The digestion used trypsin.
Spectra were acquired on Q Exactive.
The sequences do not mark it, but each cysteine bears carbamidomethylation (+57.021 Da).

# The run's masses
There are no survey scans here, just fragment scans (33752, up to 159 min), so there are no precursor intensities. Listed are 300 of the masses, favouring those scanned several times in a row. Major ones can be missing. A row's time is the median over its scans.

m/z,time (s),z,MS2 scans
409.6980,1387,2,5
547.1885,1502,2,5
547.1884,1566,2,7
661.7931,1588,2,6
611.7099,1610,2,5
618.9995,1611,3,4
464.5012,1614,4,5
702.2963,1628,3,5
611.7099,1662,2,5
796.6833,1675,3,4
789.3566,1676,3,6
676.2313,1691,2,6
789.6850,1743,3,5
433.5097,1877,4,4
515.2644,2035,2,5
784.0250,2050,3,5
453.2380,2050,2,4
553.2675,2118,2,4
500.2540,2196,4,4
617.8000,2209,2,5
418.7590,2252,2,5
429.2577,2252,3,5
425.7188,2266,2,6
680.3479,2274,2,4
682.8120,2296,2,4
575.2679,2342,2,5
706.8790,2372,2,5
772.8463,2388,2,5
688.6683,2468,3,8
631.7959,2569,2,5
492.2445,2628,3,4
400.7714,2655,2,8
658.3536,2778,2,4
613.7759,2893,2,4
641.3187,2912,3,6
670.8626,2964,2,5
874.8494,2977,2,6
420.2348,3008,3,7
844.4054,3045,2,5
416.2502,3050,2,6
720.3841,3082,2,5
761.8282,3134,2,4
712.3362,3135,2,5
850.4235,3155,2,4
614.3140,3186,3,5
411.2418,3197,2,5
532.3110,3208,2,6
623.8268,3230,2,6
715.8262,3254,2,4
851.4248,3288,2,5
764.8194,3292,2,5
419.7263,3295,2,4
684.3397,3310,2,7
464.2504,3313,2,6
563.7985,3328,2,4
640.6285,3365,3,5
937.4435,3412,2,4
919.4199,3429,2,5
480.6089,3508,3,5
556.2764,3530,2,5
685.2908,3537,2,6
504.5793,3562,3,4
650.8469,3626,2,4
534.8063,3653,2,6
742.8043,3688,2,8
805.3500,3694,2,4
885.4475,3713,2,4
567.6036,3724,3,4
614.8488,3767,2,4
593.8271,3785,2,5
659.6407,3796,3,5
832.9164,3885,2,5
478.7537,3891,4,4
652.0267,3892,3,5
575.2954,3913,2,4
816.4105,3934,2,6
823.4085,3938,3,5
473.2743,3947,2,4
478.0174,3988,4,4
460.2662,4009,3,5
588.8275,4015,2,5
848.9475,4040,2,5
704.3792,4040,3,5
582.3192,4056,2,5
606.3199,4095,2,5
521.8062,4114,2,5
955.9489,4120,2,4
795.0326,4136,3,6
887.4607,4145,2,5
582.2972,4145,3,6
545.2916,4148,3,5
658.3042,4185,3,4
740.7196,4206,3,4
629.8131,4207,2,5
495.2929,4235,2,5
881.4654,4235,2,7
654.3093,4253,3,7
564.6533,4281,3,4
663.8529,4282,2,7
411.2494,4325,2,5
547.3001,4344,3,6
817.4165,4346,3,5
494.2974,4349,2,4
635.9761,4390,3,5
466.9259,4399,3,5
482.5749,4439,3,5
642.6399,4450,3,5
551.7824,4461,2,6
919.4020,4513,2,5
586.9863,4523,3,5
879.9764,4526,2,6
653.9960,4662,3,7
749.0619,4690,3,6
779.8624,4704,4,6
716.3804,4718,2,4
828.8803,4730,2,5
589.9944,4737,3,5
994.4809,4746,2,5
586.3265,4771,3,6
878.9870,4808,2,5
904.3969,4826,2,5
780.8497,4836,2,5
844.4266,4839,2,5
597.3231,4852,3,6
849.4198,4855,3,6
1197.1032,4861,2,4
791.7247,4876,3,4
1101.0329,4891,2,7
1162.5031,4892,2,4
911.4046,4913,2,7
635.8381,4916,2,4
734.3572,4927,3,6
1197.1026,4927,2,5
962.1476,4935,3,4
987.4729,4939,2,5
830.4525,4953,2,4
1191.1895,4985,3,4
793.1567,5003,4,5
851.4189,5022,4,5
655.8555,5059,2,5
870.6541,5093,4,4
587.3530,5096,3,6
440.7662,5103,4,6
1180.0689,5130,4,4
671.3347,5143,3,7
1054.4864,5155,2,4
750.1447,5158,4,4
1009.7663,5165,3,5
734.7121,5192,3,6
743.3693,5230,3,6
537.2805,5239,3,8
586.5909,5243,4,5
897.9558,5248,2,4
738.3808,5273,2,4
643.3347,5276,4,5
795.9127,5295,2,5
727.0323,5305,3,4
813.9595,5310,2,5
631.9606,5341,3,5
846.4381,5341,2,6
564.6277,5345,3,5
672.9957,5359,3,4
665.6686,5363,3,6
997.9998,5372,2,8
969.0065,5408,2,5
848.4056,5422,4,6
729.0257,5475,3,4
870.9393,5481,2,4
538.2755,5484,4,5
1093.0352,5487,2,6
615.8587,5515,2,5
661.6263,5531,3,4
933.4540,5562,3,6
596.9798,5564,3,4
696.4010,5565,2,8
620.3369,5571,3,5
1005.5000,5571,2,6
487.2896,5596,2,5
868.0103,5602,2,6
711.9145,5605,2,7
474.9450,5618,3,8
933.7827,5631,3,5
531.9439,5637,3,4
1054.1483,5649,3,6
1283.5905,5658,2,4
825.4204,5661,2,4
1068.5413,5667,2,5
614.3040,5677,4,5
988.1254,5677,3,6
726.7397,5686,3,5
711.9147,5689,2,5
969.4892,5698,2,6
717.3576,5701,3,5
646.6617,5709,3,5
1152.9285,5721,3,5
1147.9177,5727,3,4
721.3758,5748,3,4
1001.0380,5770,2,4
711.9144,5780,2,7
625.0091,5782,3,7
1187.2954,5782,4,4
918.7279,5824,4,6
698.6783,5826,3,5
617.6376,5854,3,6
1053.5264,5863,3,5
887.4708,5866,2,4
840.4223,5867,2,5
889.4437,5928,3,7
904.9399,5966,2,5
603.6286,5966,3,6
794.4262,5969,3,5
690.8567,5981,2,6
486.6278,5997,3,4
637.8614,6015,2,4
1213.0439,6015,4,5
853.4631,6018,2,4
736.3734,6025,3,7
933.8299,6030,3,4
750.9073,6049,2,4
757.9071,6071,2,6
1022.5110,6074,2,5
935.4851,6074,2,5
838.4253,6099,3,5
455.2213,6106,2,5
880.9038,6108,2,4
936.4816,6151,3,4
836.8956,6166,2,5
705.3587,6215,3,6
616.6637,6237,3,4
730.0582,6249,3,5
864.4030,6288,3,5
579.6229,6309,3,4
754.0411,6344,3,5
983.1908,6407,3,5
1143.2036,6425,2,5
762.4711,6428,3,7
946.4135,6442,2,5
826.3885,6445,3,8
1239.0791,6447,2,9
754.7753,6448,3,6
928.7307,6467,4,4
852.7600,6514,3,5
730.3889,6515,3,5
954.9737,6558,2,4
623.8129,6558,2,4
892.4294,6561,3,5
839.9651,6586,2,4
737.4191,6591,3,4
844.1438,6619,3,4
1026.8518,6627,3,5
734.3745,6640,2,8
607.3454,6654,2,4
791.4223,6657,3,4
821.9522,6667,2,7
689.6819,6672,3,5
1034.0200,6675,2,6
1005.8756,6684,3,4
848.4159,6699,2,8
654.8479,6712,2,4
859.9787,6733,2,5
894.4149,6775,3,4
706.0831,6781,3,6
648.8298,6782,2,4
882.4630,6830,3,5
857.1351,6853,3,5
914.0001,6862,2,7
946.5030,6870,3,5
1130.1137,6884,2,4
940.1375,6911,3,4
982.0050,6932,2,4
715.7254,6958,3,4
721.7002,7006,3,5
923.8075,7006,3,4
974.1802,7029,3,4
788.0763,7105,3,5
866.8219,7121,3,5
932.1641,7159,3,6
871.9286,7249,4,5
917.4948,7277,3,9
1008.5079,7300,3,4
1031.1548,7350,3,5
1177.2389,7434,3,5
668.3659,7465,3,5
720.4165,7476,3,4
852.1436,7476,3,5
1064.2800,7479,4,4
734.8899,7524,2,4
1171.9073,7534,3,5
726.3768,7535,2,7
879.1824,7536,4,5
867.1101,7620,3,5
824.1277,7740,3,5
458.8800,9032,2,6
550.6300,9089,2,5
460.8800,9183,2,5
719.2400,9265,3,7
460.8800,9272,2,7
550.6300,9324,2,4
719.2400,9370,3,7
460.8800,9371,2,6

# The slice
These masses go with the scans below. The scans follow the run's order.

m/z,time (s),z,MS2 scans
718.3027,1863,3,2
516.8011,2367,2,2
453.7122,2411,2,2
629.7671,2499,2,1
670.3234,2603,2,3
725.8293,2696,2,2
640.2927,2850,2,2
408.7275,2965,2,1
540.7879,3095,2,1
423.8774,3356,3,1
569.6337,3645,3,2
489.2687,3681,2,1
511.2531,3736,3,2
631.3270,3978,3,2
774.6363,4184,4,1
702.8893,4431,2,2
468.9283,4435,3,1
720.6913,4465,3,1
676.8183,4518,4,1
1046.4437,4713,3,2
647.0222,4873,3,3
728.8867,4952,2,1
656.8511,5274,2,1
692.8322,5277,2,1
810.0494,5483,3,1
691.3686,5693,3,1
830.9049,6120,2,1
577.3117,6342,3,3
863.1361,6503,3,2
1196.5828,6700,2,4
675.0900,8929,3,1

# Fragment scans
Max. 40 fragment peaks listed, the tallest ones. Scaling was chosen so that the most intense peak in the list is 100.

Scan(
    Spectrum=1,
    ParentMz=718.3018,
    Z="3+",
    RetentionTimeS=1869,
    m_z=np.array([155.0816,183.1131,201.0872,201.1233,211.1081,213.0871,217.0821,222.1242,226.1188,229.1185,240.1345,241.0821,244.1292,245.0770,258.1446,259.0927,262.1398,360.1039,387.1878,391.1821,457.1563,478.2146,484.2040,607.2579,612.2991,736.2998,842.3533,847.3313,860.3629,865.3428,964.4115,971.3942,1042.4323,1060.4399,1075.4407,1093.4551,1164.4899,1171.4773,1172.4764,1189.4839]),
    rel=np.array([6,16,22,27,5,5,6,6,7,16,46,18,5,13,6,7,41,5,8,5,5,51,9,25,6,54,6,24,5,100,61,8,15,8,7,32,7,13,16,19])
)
Candidate sequences:
  EKEDKDDEAEVEEESEDK - 0.99
Ions assigned: 865.34 (y7) | 964.41 (y8) | 736.30 (y6) | 478.21 (y4) | 240.13 (b2-H2O) | 262.14 (y2) | 1093.46 (y9) | 201.12 (internal EV-CO) | 607.26 (y5) | 847.33 (y7-H2O) | 201.09 (internal EA) | 1189.48 (b10) | 241.08 (internal EE-H2O) | 1172.48 (b10-H2O isotope) | 229.12 (internal EV) | 1042.43 (b9-H2O) | 245.08 (internal ED) | 1171.48 (b10-H2O) | 484.20 (b4-H2O) | 1060.44 (b9) | 387.19 (b3) | 971.39 (b8-H2O) | 1075.44 (y9-H2O) | 1164.49 (y10) | 259.09 (internal EE) | 217.08 (internal ES) | 612.30 (b5-H2O) | 258.14 (b2) | 842.35 (b7-H2O) | 211.11 (internal EV-H2O) | 391.18 (y3) | 360.10 (internal DDE) | 244.13 (y2-H2O) | 860.36 (b7)

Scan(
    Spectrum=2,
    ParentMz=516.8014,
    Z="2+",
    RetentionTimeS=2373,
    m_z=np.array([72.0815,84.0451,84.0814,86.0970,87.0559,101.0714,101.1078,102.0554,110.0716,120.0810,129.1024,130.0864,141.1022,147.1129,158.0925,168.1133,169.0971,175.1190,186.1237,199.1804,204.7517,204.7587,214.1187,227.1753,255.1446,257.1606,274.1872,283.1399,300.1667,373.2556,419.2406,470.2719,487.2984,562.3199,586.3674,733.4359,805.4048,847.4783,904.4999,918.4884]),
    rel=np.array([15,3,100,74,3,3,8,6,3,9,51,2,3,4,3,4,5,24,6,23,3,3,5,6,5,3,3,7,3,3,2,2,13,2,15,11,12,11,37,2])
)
Candidate sequences:
  KGNFVNVVR - 0.99
Ions assigned: 84.08 (imm. K-NH3) | 904.50 (y8) | 175.12 (y1) | 72.08 (imm. V) | 586.37 (y5) | 487.30 (y4) | 733.44 (y6) | 847.48 (y7) | 120.08 (imm. F) | 101.11 (a1) | 283.14 (b3-NH3) | 186.12 (b2) | 169.10 (b2-NH3) | 168.11 (b2-H2O) | 257.16 (y2-NH3) | 300.17 (b3) | 373.26 (y3) | 87.06 (imm. N) | 158.09 (y1-NH3) | 274.19 (y2) | 470.27 (y4-NH3)

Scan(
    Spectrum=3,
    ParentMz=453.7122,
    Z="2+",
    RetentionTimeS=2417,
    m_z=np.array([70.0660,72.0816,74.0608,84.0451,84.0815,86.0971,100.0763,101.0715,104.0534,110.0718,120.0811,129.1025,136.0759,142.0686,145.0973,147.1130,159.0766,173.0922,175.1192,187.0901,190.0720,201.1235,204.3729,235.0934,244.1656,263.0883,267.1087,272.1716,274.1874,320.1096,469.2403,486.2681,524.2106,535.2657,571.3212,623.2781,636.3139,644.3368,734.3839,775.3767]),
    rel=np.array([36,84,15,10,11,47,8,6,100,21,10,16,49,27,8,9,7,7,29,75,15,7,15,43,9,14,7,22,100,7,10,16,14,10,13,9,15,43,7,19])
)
Candidate sequences:
  MMGTPDVR - 0.99
Ions assigned: 274.19 (y2) | 104.05 (imm. M) | 72.08 (imm. V) | 644.34 (y6) | 235.09 (a2) | 70.07 (imm. P) | 175.12 (y1) | 775.38 (y7) | 486.27 (y4) | 74.06 (imm. T) | 263.09 (b2) | 469.24 (y4-NH3) | 320.11 (b3) | 159.08 (internal GT)

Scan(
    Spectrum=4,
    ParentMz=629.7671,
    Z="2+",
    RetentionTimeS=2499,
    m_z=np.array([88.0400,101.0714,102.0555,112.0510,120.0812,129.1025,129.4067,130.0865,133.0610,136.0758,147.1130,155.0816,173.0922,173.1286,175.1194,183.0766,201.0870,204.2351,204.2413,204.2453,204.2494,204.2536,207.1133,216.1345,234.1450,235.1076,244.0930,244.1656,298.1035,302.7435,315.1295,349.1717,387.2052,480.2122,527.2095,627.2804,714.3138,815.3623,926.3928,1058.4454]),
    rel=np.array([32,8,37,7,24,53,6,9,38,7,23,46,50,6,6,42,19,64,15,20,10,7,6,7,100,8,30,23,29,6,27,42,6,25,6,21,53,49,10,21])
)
Candidate sequences:
  EADQTSFMDSK - 0.99
Ions assigned: 234.15 (y2) | 129.10 (y1-H2O) | 714.31 (y6) | 173.09 (a2) | 815.36 (y7) | 349.17 (y3) | 183.08 (b2-H2O) | 102.06 (a1) | 88.04 (imm. D) | 244.09 (internal DQ) | 298.10 (b3-H2O) | 315.13 (internal ADQ) | 480.21 (y4) | 120.08 (imm. F) | 147.11 (y1) | 627.28 (y5) | 1058.45 (y9) | 201.09 (b2) | 926.39 (y8-NH3) | 130.09 (y1-NH3) | 101.07 (imm. Q) | 235.11 (internal SF) | 216.13 (y2-H2O) | 207.11 (internal SF-CO) | 527.21 (b5-H2O)

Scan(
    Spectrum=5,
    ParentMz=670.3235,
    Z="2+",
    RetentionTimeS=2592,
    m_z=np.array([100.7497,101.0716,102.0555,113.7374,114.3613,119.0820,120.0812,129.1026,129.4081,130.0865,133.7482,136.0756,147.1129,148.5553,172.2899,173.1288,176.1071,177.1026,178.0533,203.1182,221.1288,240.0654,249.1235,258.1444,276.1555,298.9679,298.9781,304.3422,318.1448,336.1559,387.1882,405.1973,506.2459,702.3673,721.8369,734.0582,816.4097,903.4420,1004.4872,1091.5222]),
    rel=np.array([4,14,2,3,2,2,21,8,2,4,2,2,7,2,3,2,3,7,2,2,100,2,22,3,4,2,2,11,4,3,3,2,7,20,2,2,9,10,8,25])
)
Candidate sequences:
  TFSTSNPVTEEK - 0.99
Ions assigned: 221.13 (a2) | 1091.52 (y10) | 249.12 (b2) | 120.08 (imm. F) | 702.37 (y6) | 903.44 (y8) | 816.41 (y7) | 1004.49 (y9) | 129.10 (y1-H2O) | 147.11 (y1) | 506.25 (y4) | 276.16 (y2) | 130.09 (y1-NH3) | 318.14 (b3-H2O) | 258.14 (y2-H2O) | 336.16 (b3) | 387.19 (y3-H2O) | 102.06 (imm. E) | 405.20 (y3)

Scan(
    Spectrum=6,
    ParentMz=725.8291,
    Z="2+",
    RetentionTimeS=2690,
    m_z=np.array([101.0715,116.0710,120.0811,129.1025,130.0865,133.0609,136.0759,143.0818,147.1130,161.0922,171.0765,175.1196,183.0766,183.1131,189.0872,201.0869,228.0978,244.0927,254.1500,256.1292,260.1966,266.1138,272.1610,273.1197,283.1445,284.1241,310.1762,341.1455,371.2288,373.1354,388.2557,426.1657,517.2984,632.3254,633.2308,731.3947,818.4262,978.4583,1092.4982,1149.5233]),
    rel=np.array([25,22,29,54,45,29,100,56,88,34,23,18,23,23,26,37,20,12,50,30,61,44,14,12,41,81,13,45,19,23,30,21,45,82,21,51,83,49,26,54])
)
Candidate sequences:
  (ac)-ASTGNCSVDEQLK - 0.99
Ions assigned: 147.11 (y1) | 818.43 (y7) | 632.33 (y5) | 284.12 (b3-H2O) | 260.20 (y2) | 1149.52 (y10) | 129.10 (y1-H2O) | 731.39 (y6) | 978.46 (y8) | 130.09 (y1-NH3) | 341.15 (b4-H2O) | 517.30 (y4) | 201.09 (b2) | 161.09 (internal ST-CO) | 388.26 (y3) | 189.09 (internal ST) | 1092.50 (y9) | 101.07 (imm. Q) | 171.08 (internal ST-H2O) | 183.08 (b2-H2O) | 373.14 (internal DEQ) | 633.23 (b6) | 371.23 (y3-NH3) | 273.12 (internal TGN)

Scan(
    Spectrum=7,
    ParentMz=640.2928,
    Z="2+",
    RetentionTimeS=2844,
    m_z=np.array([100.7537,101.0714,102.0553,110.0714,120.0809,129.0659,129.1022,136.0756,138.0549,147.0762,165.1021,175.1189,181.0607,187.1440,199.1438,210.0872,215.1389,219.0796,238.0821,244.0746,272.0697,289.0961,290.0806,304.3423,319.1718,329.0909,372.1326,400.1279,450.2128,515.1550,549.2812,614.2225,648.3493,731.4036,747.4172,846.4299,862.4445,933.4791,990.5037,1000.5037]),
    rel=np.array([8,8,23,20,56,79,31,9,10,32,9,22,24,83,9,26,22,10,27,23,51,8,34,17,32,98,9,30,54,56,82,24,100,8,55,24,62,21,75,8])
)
Candidate sequences:
  ECGADVVVMGSR - 0.99
Ions assigned: 648.35 (y6) | 329.09 (b3-H2O) | 549.28 (y5) | 129.07 (internal GA) | 990.50 (y10) | 862.44 (y8) | 515.16 (b5-H2O) | 747.42 (y7) | 450.21 (y4) | 272.07 (b2-H2O) | 290.08 (b2) | 319.17 (y3) | 400.13 (b4-H2O) | 614.22 (b6-H2O) | 102.06 (a1) | 175.12 (y1) | 933.48 (y9) | 199.14 (internal VV) | 289.10 (internal CGA) | 101.07 (internal GA-CO)

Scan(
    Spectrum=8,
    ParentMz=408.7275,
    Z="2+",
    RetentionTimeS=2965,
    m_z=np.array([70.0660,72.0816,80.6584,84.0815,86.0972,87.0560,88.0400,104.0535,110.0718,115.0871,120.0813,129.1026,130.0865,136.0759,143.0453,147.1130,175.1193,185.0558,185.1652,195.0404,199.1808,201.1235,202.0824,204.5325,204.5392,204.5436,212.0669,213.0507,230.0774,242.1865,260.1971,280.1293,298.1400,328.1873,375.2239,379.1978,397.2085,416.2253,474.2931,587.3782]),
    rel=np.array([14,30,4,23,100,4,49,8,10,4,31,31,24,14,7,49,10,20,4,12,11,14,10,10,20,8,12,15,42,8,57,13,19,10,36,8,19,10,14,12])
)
Candidate sequences:
  DNLVDLK - 0.98
Ions assigned: 86.10 (imm. L/I) | 260.20 (y2) | 88.04 (a1) | 147.11 (y1) | 230.08 (b2) | 375.22 (y3) | 129.10 (y1-H2O) | 72.08 (imm. V) | 130.09 (y1-NH3) | 84.08 (imm. K-NH3) | 213.05 (b2-NH3) | 474.29 (y4) | 212.07 (b2-H2O) | 587.38 (y5) | 328.19 (internal LVD) | 202.08 (a2) | 242.19 (y2-H2O) | 87.06 (imm. N)

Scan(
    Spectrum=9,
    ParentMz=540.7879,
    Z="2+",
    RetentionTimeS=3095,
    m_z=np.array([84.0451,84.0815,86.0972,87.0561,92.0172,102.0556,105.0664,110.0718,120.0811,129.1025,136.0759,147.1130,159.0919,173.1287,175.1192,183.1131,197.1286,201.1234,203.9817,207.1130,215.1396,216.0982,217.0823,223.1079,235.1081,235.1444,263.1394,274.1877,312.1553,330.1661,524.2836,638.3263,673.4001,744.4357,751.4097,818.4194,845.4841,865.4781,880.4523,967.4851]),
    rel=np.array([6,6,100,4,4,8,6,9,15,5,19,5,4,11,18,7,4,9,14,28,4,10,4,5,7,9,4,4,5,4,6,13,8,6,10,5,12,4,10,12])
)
Candidate sequences:
  ISELNSYVR - 0.99
Ions assigned: 86.10 (imm. L/I) | 136.08 (imm. Y) | 175.12 (y1) | 638.33 (y5) | 967.49 (y8) | 173.13 (a2) | 880.45 (y7) | 751.41 (y6) | 235.14 (internal YV-CO) | 201.12 (b2) | 102.06 (imm. E) | 183.11 (b2-H2O) | 84.05 (imm. E-H2O) | 524.28 (y4) | 312.16 (b3-H2O) | 87.06 (imm. N) | 330.17 (b3) | 274.19 (y2) | 263.14 (internal YV) | 217.08 (internal SE)

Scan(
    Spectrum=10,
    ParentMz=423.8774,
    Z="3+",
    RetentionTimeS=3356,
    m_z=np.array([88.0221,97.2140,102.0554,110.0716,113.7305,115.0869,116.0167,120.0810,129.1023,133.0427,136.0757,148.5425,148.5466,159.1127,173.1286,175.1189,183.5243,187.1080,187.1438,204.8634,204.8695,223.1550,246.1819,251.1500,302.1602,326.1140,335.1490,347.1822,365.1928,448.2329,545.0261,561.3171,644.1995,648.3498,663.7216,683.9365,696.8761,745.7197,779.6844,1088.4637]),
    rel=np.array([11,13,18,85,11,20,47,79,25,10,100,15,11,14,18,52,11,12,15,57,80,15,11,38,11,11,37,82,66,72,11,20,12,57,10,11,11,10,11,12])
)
Candidate sequences:
  HINPCSLLCR - 0.99
Ions assigned: 110.07 (imm. H) | 347.18 (b3-H2O) | 448.23 (y3) | 365.19 (b3) | 648.35 (y5) | 175.12 (y1) | 251.15 (b2) | 335.15 (y2) | 561.32 (y4) | 223.16 (a2) | 133.04 (imm. C(cam))

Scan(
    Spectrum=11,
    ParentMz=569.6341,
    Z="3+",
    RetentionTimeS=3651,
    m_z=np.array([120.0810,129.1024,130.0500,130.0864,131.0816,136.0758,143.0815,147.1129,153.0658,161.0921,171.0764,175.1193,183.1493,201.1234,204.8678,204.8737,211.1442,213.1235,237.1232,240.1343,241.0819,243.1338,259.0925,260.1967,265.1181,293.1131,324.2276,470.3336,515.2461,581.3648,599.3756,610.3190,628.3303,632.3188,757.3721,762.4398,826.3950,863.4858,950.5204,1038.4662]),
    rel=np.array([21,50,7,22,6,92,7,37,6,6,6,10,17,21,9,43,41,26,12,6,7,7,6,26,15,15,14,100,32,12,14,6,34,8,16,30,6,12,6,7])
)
Candidate sequences:
  KQEELESTYEPLLK - 0.99
Ions assigned: 470.33 (y4) | 136.08 (imm. Y) | 129.10 (y1-H2O) | 211.14 (internal PL) | 147.11 (y1) | 628.33 (b5) | 515.25 (b4) | 762.44 (y6) | 260.20 (y2) | 130.09 (y1-NH3) | 120.08 (b2-H2O++) | 183.15 (internal PL-CO) | 757.37 (b6) | 293.11 (internal YE) | 265.12 (internal TY) | 599.38 (y5) | 324.23 (internal PLL) | 581.36 (y5-H2O) | 863.49 (y7) | 237.12 (internal TY-CO) | 243.13 (internal EL) | 241.08 (internal EE-H2O) | 240.13 (b2-NH3) | 610.32 (b5-H2O) | 259.09 (internal EE) | 826.40 (b7-H2O) | 950.52 (y8)

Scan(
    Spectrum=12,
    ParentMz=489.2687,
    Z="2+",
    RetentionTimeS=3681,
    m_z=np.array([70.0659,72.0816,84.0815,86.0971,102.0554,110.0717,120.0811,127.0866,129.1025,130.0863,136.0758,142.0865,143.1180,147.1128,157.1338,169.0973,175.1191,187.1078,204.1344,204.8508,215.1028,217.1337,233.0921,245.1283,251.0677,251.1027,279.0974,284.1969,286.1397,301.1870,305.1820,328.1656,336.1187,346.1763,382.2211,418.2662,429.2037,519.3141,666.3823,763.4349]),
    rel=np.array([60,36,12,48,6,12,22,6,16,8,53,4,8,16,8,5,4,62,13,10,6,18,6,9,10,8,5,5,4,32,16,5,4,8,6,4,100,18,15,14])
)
Candidate sequences:
  DVPFTITGK - 0.99
Ions assigned: 187.11 (a2) | 70.07 (imm. P) | 86.10 (imm. L/I) | 72.08 (imm. V) | 120.08 (imm. F) | 519.31 (y5) | 217.13 (internal PF-CO) | 129.10 (y1-H2O) | 147.11 (y1) | 305.18 (y3) | 666.38 (y6) | 763.43 (y7) | 204.13 (y2) | 84.08 (imm. K-NH3) | 245.13 (internal PF) | 130.09 (y1-NH3) | 346.18 (internal PFT) | 215.10 (b2) | 382.22 (y7++) | 328.17 (internal PFT-H2O) | 418.27 (y4)

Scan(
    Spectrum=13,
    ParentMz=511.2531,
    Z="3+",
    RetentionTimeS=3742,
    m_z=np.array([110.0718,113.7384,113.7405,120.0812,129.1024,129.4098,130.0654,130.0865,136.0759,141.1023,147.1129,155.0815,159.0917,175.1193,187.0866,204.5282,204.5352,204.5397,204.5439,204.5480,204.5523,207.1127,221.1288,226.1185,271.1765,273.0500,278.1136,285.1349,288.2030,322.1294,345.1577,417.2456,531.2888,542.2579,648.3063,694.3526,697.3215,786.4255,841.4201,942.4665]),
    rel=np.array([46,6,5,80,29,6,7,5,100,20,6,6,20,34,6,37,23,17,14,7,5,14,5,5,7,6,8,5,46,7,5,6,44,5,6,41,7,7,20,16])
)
Candidate sequences: unassigned

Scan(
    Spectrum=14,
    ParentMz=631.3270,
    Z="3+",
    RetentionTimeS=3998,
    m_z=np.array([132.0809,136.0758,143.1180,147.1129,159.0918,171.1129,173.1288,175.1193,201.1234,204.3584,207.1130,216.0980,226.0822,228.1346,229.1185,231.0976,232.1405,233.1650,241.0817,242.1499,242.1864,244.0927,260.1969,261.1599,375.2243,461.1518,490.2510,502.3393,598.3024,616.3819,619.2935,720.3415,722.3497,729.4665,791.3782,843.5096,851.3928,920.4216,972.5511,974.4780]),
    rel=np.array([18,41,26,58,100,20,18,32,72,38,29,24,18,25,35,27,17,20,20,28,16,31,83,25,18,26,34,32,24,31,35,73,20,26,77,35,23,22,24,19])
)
Candidate sequences:
  KLFIGGLNEEATEDDIK - 0.99
Ions assigned: 260.20 (y2) | 791.38 (y7) | 720.34 (y6) | 201.12 (internal DI-CO) | 147.11 (y1) | 843.51 (b8) | 619.29 (y5) | 229.12 (internal DI) | 490.25 (y4) | 502.34 (b4) | 616.38 (b6) | 244.09 (internal NE) | 231.10 (internal TE) | 461.15 (internal TEDD) | 729.47 (b7) | 143.12 (internal IG-CO) | 261.16 (internal LF) | 228.13 (internal LN) | 216.10 (internal NE-CO) | 972.55 (b9) | 920.42 (y8) | 171.11 (internal IG) | 233.17 (internal LF-CO) | 226.08 (internal NE-H2O) | 375.22 (y3) | 242.19 (b2)

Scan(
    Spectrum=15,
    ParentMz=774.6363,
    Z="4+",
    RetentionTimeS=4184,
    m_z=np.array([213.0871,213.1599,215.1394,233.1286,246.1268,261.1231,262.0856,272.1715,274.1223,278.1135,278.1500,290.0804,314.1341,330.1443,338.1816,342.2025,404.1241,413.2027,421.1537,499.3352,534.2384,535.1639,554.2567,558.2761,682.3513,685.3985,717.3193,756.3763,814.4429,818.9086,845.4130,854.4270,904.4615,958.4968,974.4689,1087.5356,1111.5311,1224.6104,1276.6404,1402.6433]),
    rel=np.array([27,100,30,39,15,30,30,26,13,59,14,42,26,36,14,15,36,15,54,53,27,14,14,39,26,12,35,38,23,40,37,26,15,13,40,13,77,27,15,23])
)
Candidate sequences:
  VIETDPTPYCIVAPDTVIHCEGEPVKR - 0.90
Ions assigned: 213.16 (b2) | 1111.53 (y9) | 421.15 (internal PYC) | 499.34 (y4) | 974.47 (y8) | 818.91 (y14++) | 558.28 (b5) | 233.13 (internal PY-CO) | 756.38 (b7) | 261.12 (internal PY) | 1224.61 (y10) | 534.24 (internal PYCI) | 213.09 (internal DP) | 854.43 (y15++) | 314.13 (internal TDP) | 814.44 (y7) | 342.20 (b3) | 413.20 (internal PDTV) | 246.13 (internal CI-CO) | 274.12 (internal CI) | 685.40 (y6)
Apparently also in the isolation window: CENMVGDIGEEELYSEYRK, charge 3, m/z 774.34; its peaks: 290.08 (b2) | 404.12 (b3) | 535.16 (b4) | 682.35 (y5) | 845.41 (y6) | 958.50 (y7) | 1087.54 (y8) | 1402.64 (y11)

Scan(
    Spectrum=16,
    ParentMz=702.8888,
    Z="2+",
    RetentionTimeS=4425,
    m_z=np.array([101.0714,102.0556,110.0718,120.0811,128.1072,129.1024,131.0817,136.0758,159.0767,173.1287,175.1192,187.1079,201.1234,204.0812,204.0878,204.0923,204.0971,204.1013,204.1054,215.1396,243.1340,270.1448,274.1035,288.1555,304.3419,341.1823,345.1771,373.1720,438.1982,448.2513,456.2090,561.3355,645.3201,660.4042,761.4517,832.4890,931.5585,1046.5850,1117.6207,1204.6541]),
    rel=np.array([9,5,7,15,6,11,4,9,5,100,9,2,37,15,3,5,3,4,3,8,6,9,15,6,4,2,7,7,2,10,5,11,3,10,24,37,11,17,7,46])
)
Candidate sequences:
  TVSADVATVLSVSR - 0.99
Ions assigned: 173.13 (a2) | 1204.65 (y12) | 201.12 (b2) | 832.49 (y8) | 761.45 (y7) | 1046.59 (y10) | 274.10 (internal SAD) | 931.56 (y9) | 561.34 (y5) | 448.25 (y4) | 660.40 (y6) | 270.14 (b3-H2O) | 175.12 (y1) | 373.17 (internal VSAD) | 1117.62 (y11) | 288.16 (b3) | 456.21 (b5-H2O) | 159.08 (internal SA) | 131.08 (internal SA-CO) | 187.11 (internal VS) | 341.18 (b4-H2O)

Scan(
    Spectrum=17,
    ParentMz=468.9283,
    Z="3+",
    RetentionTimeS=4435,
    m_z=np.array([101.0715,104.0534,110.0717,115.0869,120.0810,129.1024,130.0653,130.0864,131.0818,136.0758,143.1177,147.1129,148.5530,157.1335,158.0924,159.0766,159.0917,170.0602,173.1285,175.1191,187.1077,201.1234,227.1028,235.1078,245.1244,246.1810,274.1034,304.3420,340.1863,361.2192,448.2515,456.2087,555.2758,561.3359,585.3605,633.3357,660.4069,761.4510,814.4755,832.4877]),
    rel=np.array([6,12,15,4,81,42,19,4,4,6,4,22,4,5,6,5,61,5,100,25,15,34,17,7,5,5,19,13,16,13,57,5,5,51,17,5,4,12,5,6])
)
The same neutral mass as scan 16, in a different charge state and at about the same time. Recurring here: that scan's b2, y1, y4, y5, y6, y7 and y8.
Candidate sequences:
  TVSADVATVLSVSR - 0.99
Ions assigned: 173.13 (a2) | 448.25 (y4) | 561.34 (y5) | 201.12 (b2) | 175.12 (y1) | 274.10 (internal SAD) | 187.11 (internal VS) | 361.22 (y3) | 761.45 (y7) | 832.49 (y8) | 158.09 (y1-NH3) | 555.28 (b6-H2O) | 159.08 (internal SA) | 814.48 (y8-H2O) | 456.21 (b5-H2O) | 245.12 (y2-NH3) | 660.41 (y6) | 131.08 (internal SA-CO)

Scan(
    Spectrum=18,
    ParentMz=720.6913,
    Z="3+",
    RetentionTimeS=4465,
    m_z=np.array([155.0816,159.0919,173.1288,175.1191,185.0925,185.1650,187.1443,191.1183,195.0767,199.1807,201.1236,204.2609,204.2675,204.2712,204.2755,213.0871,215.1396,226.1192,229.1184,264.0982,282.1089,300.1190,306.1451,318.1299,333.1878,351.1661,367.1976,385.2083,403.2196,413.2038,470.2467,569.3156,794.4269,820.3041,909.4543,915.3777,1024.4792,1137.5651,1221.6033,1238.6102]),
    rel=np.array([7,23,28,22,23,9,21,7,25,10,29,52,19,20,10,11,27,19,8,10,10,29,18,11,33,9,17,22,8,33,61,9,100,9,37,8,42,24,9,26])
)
Candidate sequences:
  ETSLLSSGFTLDDPQVHASR - 0.99
Ions assigned: 794.43 (y7) | 470.25 (y4) | 1024.48 (y9) | 909.45 (y8) | 413.20 (b4-H2O) | 333.19 (y3) | 300.12 (b3-H2O) | 201.12 (internal SL) | 173.13 (internal SL-CO) | 215.14 (internal TL) | 1238.61 (y11) | 1137.57 (y10) | 175.12 (y1) | 187.14 (internal TL-CO) | 226.12 (internal PQ) | 306.15 (internal GFT) | 213.09 (b2-H2O) | 318.13 (b3) | 569.32 (y5) | 229.12 (internal LD)

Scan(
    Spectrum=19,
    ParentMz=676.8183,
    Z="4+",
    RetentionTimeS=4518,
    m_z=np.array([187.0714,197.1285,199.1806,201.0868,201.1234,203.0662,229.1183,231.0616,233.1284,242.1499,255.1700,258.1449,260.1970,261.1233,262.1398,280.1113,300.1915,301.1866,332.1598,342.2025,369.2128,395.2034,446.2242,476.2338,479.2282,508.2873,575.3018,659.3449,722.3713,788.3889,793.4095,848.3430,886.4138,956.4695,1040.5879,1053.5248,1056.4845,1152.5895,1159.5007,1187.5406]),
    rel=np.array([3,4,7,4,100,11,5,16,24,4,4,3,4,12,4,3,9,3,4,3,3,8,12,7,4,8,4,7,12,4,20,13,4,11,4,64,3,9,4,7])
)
Candidate sequences:
  DDSSKWEIDSAGILDFHEGRPSDK - 0.90
Ions assigned: 231.06 (b2) | 848.34 (b7) | 446.22 (y4) | 203.07 (a2) | 1187.54 (y10) | 659.34 (y6) | 788.39 (y7) | 262.14 (y2)

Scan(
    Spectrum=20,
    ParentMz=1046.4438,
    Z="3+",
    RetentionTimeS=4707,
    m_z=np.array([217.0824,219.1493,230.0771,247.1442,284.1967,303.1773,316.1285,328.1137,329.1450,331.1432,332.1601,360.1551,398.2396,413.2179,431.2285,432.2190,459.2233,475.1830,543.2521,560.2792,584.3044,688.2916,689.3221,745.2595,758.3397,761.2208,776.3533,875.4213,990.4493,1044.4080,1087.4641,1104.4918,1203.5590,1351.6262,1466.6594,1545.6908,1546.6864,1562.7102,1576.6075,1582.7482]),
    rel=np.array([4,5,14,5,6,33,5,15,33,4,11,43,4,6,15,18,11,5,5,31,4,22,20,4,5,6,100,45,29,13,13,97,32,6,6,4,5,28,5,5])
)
Candidate sequences:
  AIVNDADDDDWETDPDFVNDVSEQEQR - 0.99
Ions assigned: 776.35 (y6) | 1104.49 (y9) | 875.42 (y7) | 360.16 (internal PDF) | 303.18 (y2) | 329.15 (internal VND) | 1203.56 (y10) | 560.28 (y4) | 990.45 (y8) | 1562.71 (y13) | 688.29 (internal PDFVND) | 689.32 (y5) | 432.22 (y3) | 328.11 (internal DPD) | 230.08 (internal ND) | 1044.41 (b10) | 1087.46 (y9-NH3) | 459.22 (internal PDFV) | 284.20 (b3) | 316.13 (internal WE) | 219.15 (internal FV-CO) | 1546.69 (y13-NH3 isotope) | 758.34 (y6-H2O) | 247.14 (internal FV) | 475.18 (internal DPDF) | 543.25 (y4-NH3) | 217.08 (internal TD) | 1545.69 (y13-NH3) | 398.24 (b4) | 584.30 (b6)

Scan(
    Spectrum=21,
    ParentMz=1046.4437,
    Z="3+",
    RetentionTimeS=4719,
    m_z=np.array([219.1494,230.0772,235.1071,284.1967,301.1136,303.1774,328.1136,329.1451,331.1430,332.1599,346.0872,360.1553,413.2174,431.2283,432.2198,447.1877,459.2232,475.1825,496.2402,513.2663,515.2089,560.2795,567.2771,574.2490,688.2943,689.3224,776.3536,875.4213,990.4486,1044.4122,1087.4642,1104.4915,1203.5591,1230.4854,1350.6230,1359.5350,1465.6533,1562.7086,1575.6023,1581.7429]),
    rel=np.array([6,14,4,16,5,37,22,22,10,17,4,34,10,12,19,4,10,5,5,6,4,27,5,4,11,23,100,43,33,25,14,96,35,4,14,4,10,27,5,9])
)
The same precursor as scan 20 and at about the same time. Shared peaks include that scan's y4, y5, y6, y7, y8, y9, y10 and y13.
Candidate sequences:
  AIVNDADDDDWETDPDFVNDVSEQEQR - 0.99
Ions assigned: 776.35 (y6) | 1104.49 (y9) | 875.42 (y7) | 303.18 (y2) | 1203.56 (y10) | 360.16 (internal PDF) | 990.45 (y8) | 560.28 (y4) | 1562.71 (y13) | 1044.41 (b10) | 689.32 (y5) | 329.15 (internal VND) | 328.11 (internal DPD) | 432.22 (y3) | 284.20 (b3) | 230.08 (internal ND) | 1087.46 (y9-NH3) | 1350.62 (y11) | 688.29 (internal PDFVND) | 459.22 (internal PDFV) | 1465.65 (y12) | 513.27 (b5) | 567.28 (b6-NH3) | 496.24 (b5-NH3) | 301.11 (internal NDA) | 475.18 (internal DPDF) | 1575.60 (b14) | 515.21 (internal EQEQ) | 1359.54 (b12) | 346.09 (internal DDD) | 1230.49 (b11)

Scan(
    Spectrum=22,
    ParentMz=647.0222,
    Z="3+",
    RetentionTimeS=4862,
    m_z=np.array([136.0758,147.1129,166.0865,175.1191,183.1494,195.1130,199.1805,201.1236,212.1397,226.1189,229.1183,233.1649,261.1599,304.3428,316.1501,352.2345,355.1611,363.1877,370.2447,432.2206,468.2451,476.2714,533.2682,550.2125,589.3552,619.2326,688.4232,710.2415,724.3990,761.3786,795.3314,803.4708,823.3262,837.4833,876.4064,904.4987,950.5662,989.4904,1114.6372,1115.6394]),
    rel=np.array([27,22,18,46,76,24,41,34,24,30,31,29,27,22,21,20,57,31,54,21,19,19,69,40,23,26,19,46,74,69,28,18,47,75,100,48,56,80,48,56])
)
Candidate sequences:
  KLQPQEIIIDDLTQER - 0.99
Ions assigned: 876.41 (y7) | 989.49 (y8) | 837.48 (b7) | 724.40 (b6) | 533.27 (y4) | 761.38 (y6) | 355.16 (internal PQE) | 950.57 (b8) | 370.24 (b3) | 175.12 (y1) | 201.12 (internal ID-CO) | 229.12 (internal ID) | 226.12 (internal QP) | 432.22 (y3) | 352.23 (b3-H2O) | 468.25 (internal PQEI)

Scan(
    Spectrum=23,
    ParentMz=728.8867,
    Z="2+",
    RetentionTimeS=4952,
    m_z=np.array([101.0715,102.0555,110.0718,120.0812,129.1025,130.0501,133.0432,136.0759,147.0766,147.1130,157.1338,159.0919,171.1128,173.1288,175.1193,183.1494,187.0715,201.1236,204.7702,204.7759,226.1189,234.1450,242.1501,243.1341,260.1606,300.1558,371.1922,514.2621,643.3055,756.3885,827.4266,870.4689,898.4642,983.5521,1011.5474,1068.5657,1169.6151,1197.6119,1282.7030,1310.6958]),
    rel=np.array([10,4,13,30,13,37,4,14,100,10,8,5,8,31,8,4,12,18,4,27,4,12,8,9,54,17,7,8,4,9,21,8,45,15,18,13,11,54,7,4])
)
Candidate sequences:
  RLEDEIAALGELQ - 0.75
  none of these - 0.25
Ions assigned: 147.08 (y1) | 1197.61 (b11) | 260.16 (y2) | 898.46 (b8) | 130.05 (y1-NH3) | 827.43 (b7) | 1011.55 (b9) | 300.16 (internal LGE) | 983.55 (a9) | 1068.57 (b10) | 187.07 (internal GE) | 1169.62 (a11) | 101.07 (imm. Q) | 756.39 (b6) | 243.13 (y2-NH3) | 514.26 (b4) | 171.11 (internal LG) | 870.47 (a8) | 242.15 (y2-H2O) | 371.19 (y3-H2O) | 1282.70 (a12) | 102.06 (imm. E) | 1310.70 (b12) | 643.31 (b5)

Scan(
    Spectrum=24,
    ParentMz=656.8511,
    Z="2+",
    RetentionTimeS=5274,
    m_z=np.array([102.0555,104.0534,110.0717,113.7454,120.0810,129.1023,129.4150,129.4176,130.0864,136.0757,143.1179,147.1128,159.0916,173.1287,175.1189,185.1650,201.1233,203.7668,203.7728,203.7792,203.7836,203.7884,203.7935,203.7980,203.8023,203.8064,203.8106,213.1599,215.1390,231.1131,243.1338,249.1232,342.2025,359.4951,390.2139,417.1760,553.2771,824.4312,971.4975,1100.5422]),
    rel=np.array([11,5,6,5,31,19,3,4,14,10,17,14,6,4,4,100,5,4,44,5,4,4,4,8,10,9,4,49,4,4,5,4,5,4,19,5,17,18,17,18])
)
Candidate sequences: none found

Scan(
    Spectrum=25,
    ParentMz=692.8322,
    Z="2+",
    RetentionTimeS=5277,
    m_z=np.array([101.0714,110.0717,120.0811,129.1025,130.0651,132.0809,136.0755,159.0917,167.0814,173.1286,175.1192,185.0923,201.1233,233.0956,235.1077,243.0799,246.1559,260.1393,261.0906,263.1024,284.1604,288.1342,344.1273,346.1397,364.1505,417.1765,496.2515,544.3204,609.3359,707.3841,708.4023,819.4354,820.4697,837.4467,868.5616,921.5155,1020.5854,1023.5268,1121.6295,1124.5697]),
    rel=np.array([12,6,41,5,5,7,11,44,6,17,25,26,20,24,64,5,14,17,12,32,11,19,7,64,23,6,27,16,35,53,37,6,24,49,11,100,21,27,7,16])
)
Candidate sequences:
  EMTWEVLSFSR - 0.99
Ions assigned: 837.45 (y7) | 159.09 (imm. W) | 120.08 (imm. F) | 708.40 (y6) | 609.34 (y5) | 496.25 (y4) | 1023.53 (y8) | 175.12 (y1) | 233.10 (a2) | 1124.57 (y9) | 261.09 (b2) | 344.13 (b3-H2O) | 417.18 (internal TWE) | 819.44 (y7-H2O) | 243.08 (b2-H2O)

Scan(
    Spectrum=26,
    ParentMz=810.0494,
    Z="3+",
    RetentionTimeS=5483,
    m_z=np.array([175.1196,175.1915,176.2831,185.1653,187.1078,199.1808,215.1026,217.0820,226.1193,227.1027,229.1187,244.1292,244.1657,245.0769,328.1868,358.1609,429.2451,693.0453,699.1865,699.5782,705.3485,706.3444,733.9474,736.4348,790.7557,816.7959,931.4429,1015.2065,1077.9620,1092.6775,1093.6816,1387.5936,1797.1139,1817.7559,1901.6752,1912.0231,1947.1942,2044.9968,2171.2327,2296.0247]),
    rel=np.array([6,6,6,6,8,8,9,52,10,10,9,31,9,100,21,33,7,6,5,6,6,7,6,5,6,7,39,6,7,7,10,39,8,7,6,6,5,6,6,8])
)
Candidate sequences:
  DEILDVIDKPEDDPEWWSAR - 0.90
Ions assigned: 245.08 (b2) | 217.08 (a2) | 931.44 (y7) | 1387.59 (y11) | 358.16 (b3) | 244.13 (internal DK) | 328.19 (internal LDV) | 227.10 (internal PE) | 215.10 (internal DV) | 229.12 (internal LD) | 187.11 (internal DV-CO) | 705.35 (y5) | 175.12 (y1)

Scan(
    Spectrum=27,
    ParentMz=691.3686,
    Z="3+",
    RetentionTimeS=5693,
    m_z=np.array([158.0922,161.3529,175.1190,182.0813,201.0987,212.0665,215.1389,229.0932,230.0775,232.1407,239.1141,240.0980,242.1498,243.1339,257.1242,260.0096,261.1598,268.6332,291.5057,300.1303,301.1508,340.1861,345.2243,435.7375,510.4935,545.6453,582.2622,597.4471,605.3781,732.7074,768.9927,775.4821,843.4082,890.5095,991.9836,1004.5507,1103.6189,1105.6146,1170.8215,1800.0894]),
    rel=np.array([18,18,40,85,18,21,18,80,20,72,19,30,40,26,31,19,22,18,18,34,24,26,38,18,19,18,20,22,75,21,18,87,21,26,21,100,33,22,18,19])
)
Candidate sequences:
  NNAQTALQQVNDGLFLLGR - 0.99
Ions assigned: 1004.55 (y9) | 775.48 (y7) | 229.09 (b2) | 605.38 (y5) | 232.14 (y2) | 175.12 (y1) | 242.15 (internal LQ) | 345.22 (y3) | 300.13 (b3) | 1103.62 (y10) | 257.12 (internal QQ) | 890.51 (y8) | 301.15 (internal AQT) | 261.16 (internal LF) | 212.07 (b2-NH3) | 582.26 (b6-H2O) | 230.08 (internal ND) | 201.10 (a2) | 158.09 (y1-NH3)

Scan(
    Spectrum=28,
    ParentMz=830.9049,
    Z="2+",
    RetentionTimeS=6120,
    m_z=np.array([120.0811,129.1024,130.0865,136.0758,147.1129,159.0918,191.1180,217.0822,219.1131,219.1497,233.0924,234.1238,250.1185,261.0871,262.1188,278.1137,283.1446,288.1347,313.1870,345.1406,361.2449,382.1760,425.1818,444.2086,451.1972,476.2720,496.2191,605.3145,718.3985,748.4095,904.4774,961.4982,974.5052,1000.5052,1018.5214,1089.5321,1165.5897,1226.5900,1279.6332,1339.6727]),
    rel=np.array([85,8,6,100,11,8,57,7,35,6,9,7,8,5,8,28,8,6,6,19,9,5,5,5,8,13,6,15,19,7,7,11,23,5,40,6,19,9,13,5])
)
Candidate sequences:
  AFYNFGGWLEDTIK - 0.99
Ions assigned: 136.08 (imm. Y) | 120.08 (imm. F) | 191.12 (a2) | 1018.52 (y9) | 219.11 (b2) | 278.11 (internal YN) | 1165.59 (y10) | 718.40 (y6) | 605.31 (y5) | 476.27 (y4) | 1279.63 (y11) | 147.11 (y1) | 961.50 (y8) | 361.24 (y3) | 129.10 (y1-H2O) | 250.12 (internal YN-CO) | 262.12 (internal NF) | 159.09 (imm. W) | 904.48 (y7) | 234.12 (internal NF-CO) | 130.09 (y1-NH3) | 496.22 (b4) | 425.18 (internal FYN) | 382.18 (b3) | 1000.51 (y9-H2O)
Apparently also in the isolation window: TDQVIQALVALIHDPEPEHPLR, charge 3, m/z 831.12; its peaks: 217.08 (b2) | 345.14 (b3) | 444.21 (b4) | 748.41 (y6) | 974.51 (y8) | 1089.53 (y9) | 1226.59 (y10) | 1339.67 (y11)

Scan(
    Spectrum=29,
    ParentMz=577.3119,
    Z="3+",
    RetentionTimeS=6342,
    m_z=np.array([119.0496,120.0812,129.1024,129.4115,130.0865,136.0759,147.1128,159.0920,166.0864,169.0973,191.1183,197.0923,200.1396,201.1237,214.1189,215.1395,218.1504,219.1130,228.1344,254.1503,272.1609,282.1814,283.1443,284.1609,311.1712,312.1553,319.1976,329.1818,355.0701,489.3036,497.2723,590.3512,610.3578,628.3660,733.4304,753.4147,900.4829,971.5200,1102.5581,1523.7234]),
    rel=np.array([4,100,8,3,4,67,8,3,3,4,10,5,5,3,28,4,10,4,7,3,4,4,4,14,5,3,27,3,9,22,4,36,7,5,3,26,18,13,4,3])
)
Candidate sequences:
  VNITSIMAFYTGITAK - 0.99
Ions assigned: 120.08 (imm. F) | 136.08 (imm. Y) | 590.35 (y6) | 214.12 (b2) | 319.20 (y3) | 753.41 (y7) | 489.30 (y5) | 900.48 (y8) | 971.52 (y9) | 191.12 (internal AF-CO) | 218.15 (y2) | 147.11 (y1) | 129.10 (y1-H2O) | 228.13 (internal NI) | 610.36 (b6-H2O) | 200.14 (y2-H2O) | 197.09 (b2-NH3) | 311.17 (internal NIT-H2O) | 628.37 (b6) | 497.27 (b5-H2O) | 130.09 (y1-NH3) | 272.16 (internal TGI) | 215.14 (internal IT) | 219.11 (internal AF) | 1102.56 (y10) | 254.15 (internal TGI-H2O) | 329.18 (internal NIT) | 201.12 (y2-NH3)

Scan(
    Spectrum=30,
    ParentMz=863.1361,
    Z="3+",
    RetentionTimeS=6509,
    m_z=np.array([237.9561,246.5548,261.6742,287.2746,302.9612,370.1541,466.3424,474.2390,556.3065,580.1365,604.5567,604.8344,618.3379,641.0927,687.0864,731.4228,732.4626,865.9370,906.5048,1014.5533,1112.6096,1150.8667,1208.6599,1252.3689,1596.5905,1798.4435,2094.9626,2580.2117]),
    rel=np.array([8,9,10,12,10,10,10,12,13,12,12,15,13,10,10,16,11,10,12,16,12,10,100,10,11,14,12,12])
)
Candidate sequences:
  TALGMPIGPNSQLVPPPWLIAMQR - 0.90
Ions assigned: 1208.66 (y10) | 731.42 (y6) | 1014.55 (y8) | 604.83 (y10++) | 556.31 (y9++) | 618.34 (y5) | 474.24 (b5)

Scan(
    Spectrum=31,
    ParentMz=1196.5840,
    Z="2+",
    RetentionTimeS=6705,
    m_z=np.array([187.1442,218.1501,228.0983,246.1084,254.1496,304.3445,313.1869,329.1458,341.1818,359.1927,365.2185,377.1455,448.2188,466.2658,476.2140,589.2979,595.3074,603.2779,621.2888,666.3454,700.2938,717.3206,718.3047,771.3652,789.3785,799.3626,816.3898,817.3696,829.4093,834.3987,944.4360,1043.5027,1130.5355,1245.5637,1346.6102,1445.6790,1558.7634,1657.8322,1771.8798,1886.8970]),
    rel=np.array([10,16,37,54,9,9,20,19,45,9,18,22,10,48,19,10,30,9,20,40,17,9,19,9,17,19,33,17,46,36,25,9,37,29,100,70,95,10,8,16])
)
Candidate sequences:
  SGTIFDNVLVTDSVDYAETFAK - 0.99
Ions assigned: 1346.61 (y12) | 1558.76 (y14) | 1445.68 (y13) | 246.11 (b3) | 466.27 (y4) | 829.41 (y7) | 341.18 (b4-H2O) | 666.35 (y6) | 228.10 (b3-H2O) | 1130.54 (y10) | 834.40 (b8) | 816.39 (b8-H2O) | 595.31 (y5) | 1245.56 (y11) | 944.44 (y8) | 377.15 (internal FDN) | 621.29 (b6) | 329.15 (internal DNV) | 476.21 (internal FDNV) | 718.30 (b7-NH3) | 365.22 (y3) | 817.37 (b8-NH3) | 1886.90 (y17) | 218.15 (y2) | 1657.83 (y15) | 359.19 (b4) | 603.28 (b6-H2O) | 1043.50 (y9) | 771.37 (y14-NH3++) | 717.32 (b7-H2O) | 1771.88 (y16)

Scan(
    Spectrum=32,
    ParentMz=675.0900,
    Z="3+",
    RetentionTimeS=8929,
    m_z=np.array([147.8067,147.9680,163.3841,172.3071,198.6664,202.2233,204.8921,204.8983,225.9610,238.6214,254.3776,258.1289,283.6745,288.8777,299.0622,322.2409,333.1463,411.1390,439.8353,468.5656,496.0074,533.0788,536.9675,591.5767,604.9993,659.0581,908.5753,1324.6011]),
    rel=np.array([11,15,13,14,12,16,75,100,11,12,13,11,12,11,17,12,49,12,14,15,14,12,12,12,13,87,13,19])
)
Candidate sequences:
  AILLTKPLQHHIIVTIGR - 0.40
  none of these - 0.60
Ions assigned: 908.58 (y8)

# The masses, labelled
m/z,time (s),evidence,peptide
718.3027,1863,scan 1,EKEDKDDEAEVEEESEDK
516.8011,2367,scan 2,KGNFVNVVR
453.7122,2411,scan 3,MMGTPDVR
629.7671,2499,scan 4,EADQTSFMDSK
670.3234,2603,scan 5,TFSTSNPVTEEK
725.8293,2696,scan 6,(ac)-ASTGNCSVDEQLK
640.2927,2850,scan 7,ECGADVVVMGSR
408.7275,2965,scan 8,DNLVDLK
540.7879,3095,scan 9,ISELNSYVR
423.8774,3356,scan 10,HINPCSLLCR
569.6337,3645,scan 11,KQEELESTYEPLLK
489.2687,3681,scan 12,DVPFTITGK
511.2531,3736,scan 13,unknown
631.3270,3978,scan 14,KLFIGGLNEEATEDDIK
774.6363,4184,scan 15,VIETDPTPYCIVAPDTVIHCEGEPVKR
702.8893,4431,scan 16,TVSADVATVLSVSR
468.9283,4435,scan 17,TVSADVATVLSVSR
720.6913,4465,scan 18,ETSLLSSGFTLDDPQVHASR
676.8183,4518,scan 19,DDSSKWEIDSAGILDFHEGRPSDK
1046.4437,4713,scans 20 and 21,AIVNDADDDDWETDPDFVNDVSEQEQR
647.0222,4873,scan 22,KLQPQEIIIDDLTQER
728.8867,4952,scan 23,RLEDEIAALGELQ (uncertain)
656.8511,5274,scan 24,unknown
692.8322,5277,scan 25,EMTWEVLSFSR
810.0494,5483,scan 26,DEILDVIDKPEDDPEWWSAR
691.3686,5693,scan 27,NNAQTALQQVNDGLFLLGR
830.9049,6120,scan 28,AFYNFGGWLEDTIK
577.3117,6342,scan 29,VNITSIMAFYTGITAK
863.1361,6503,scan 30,TALGMPIGPNSQLVPPPWLIAMQR
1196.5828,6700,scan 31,SGTIFDNVLVTDSVDYAETFAK
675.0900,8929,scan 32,AILLTKPLQHHIIVTIGR (only a guess)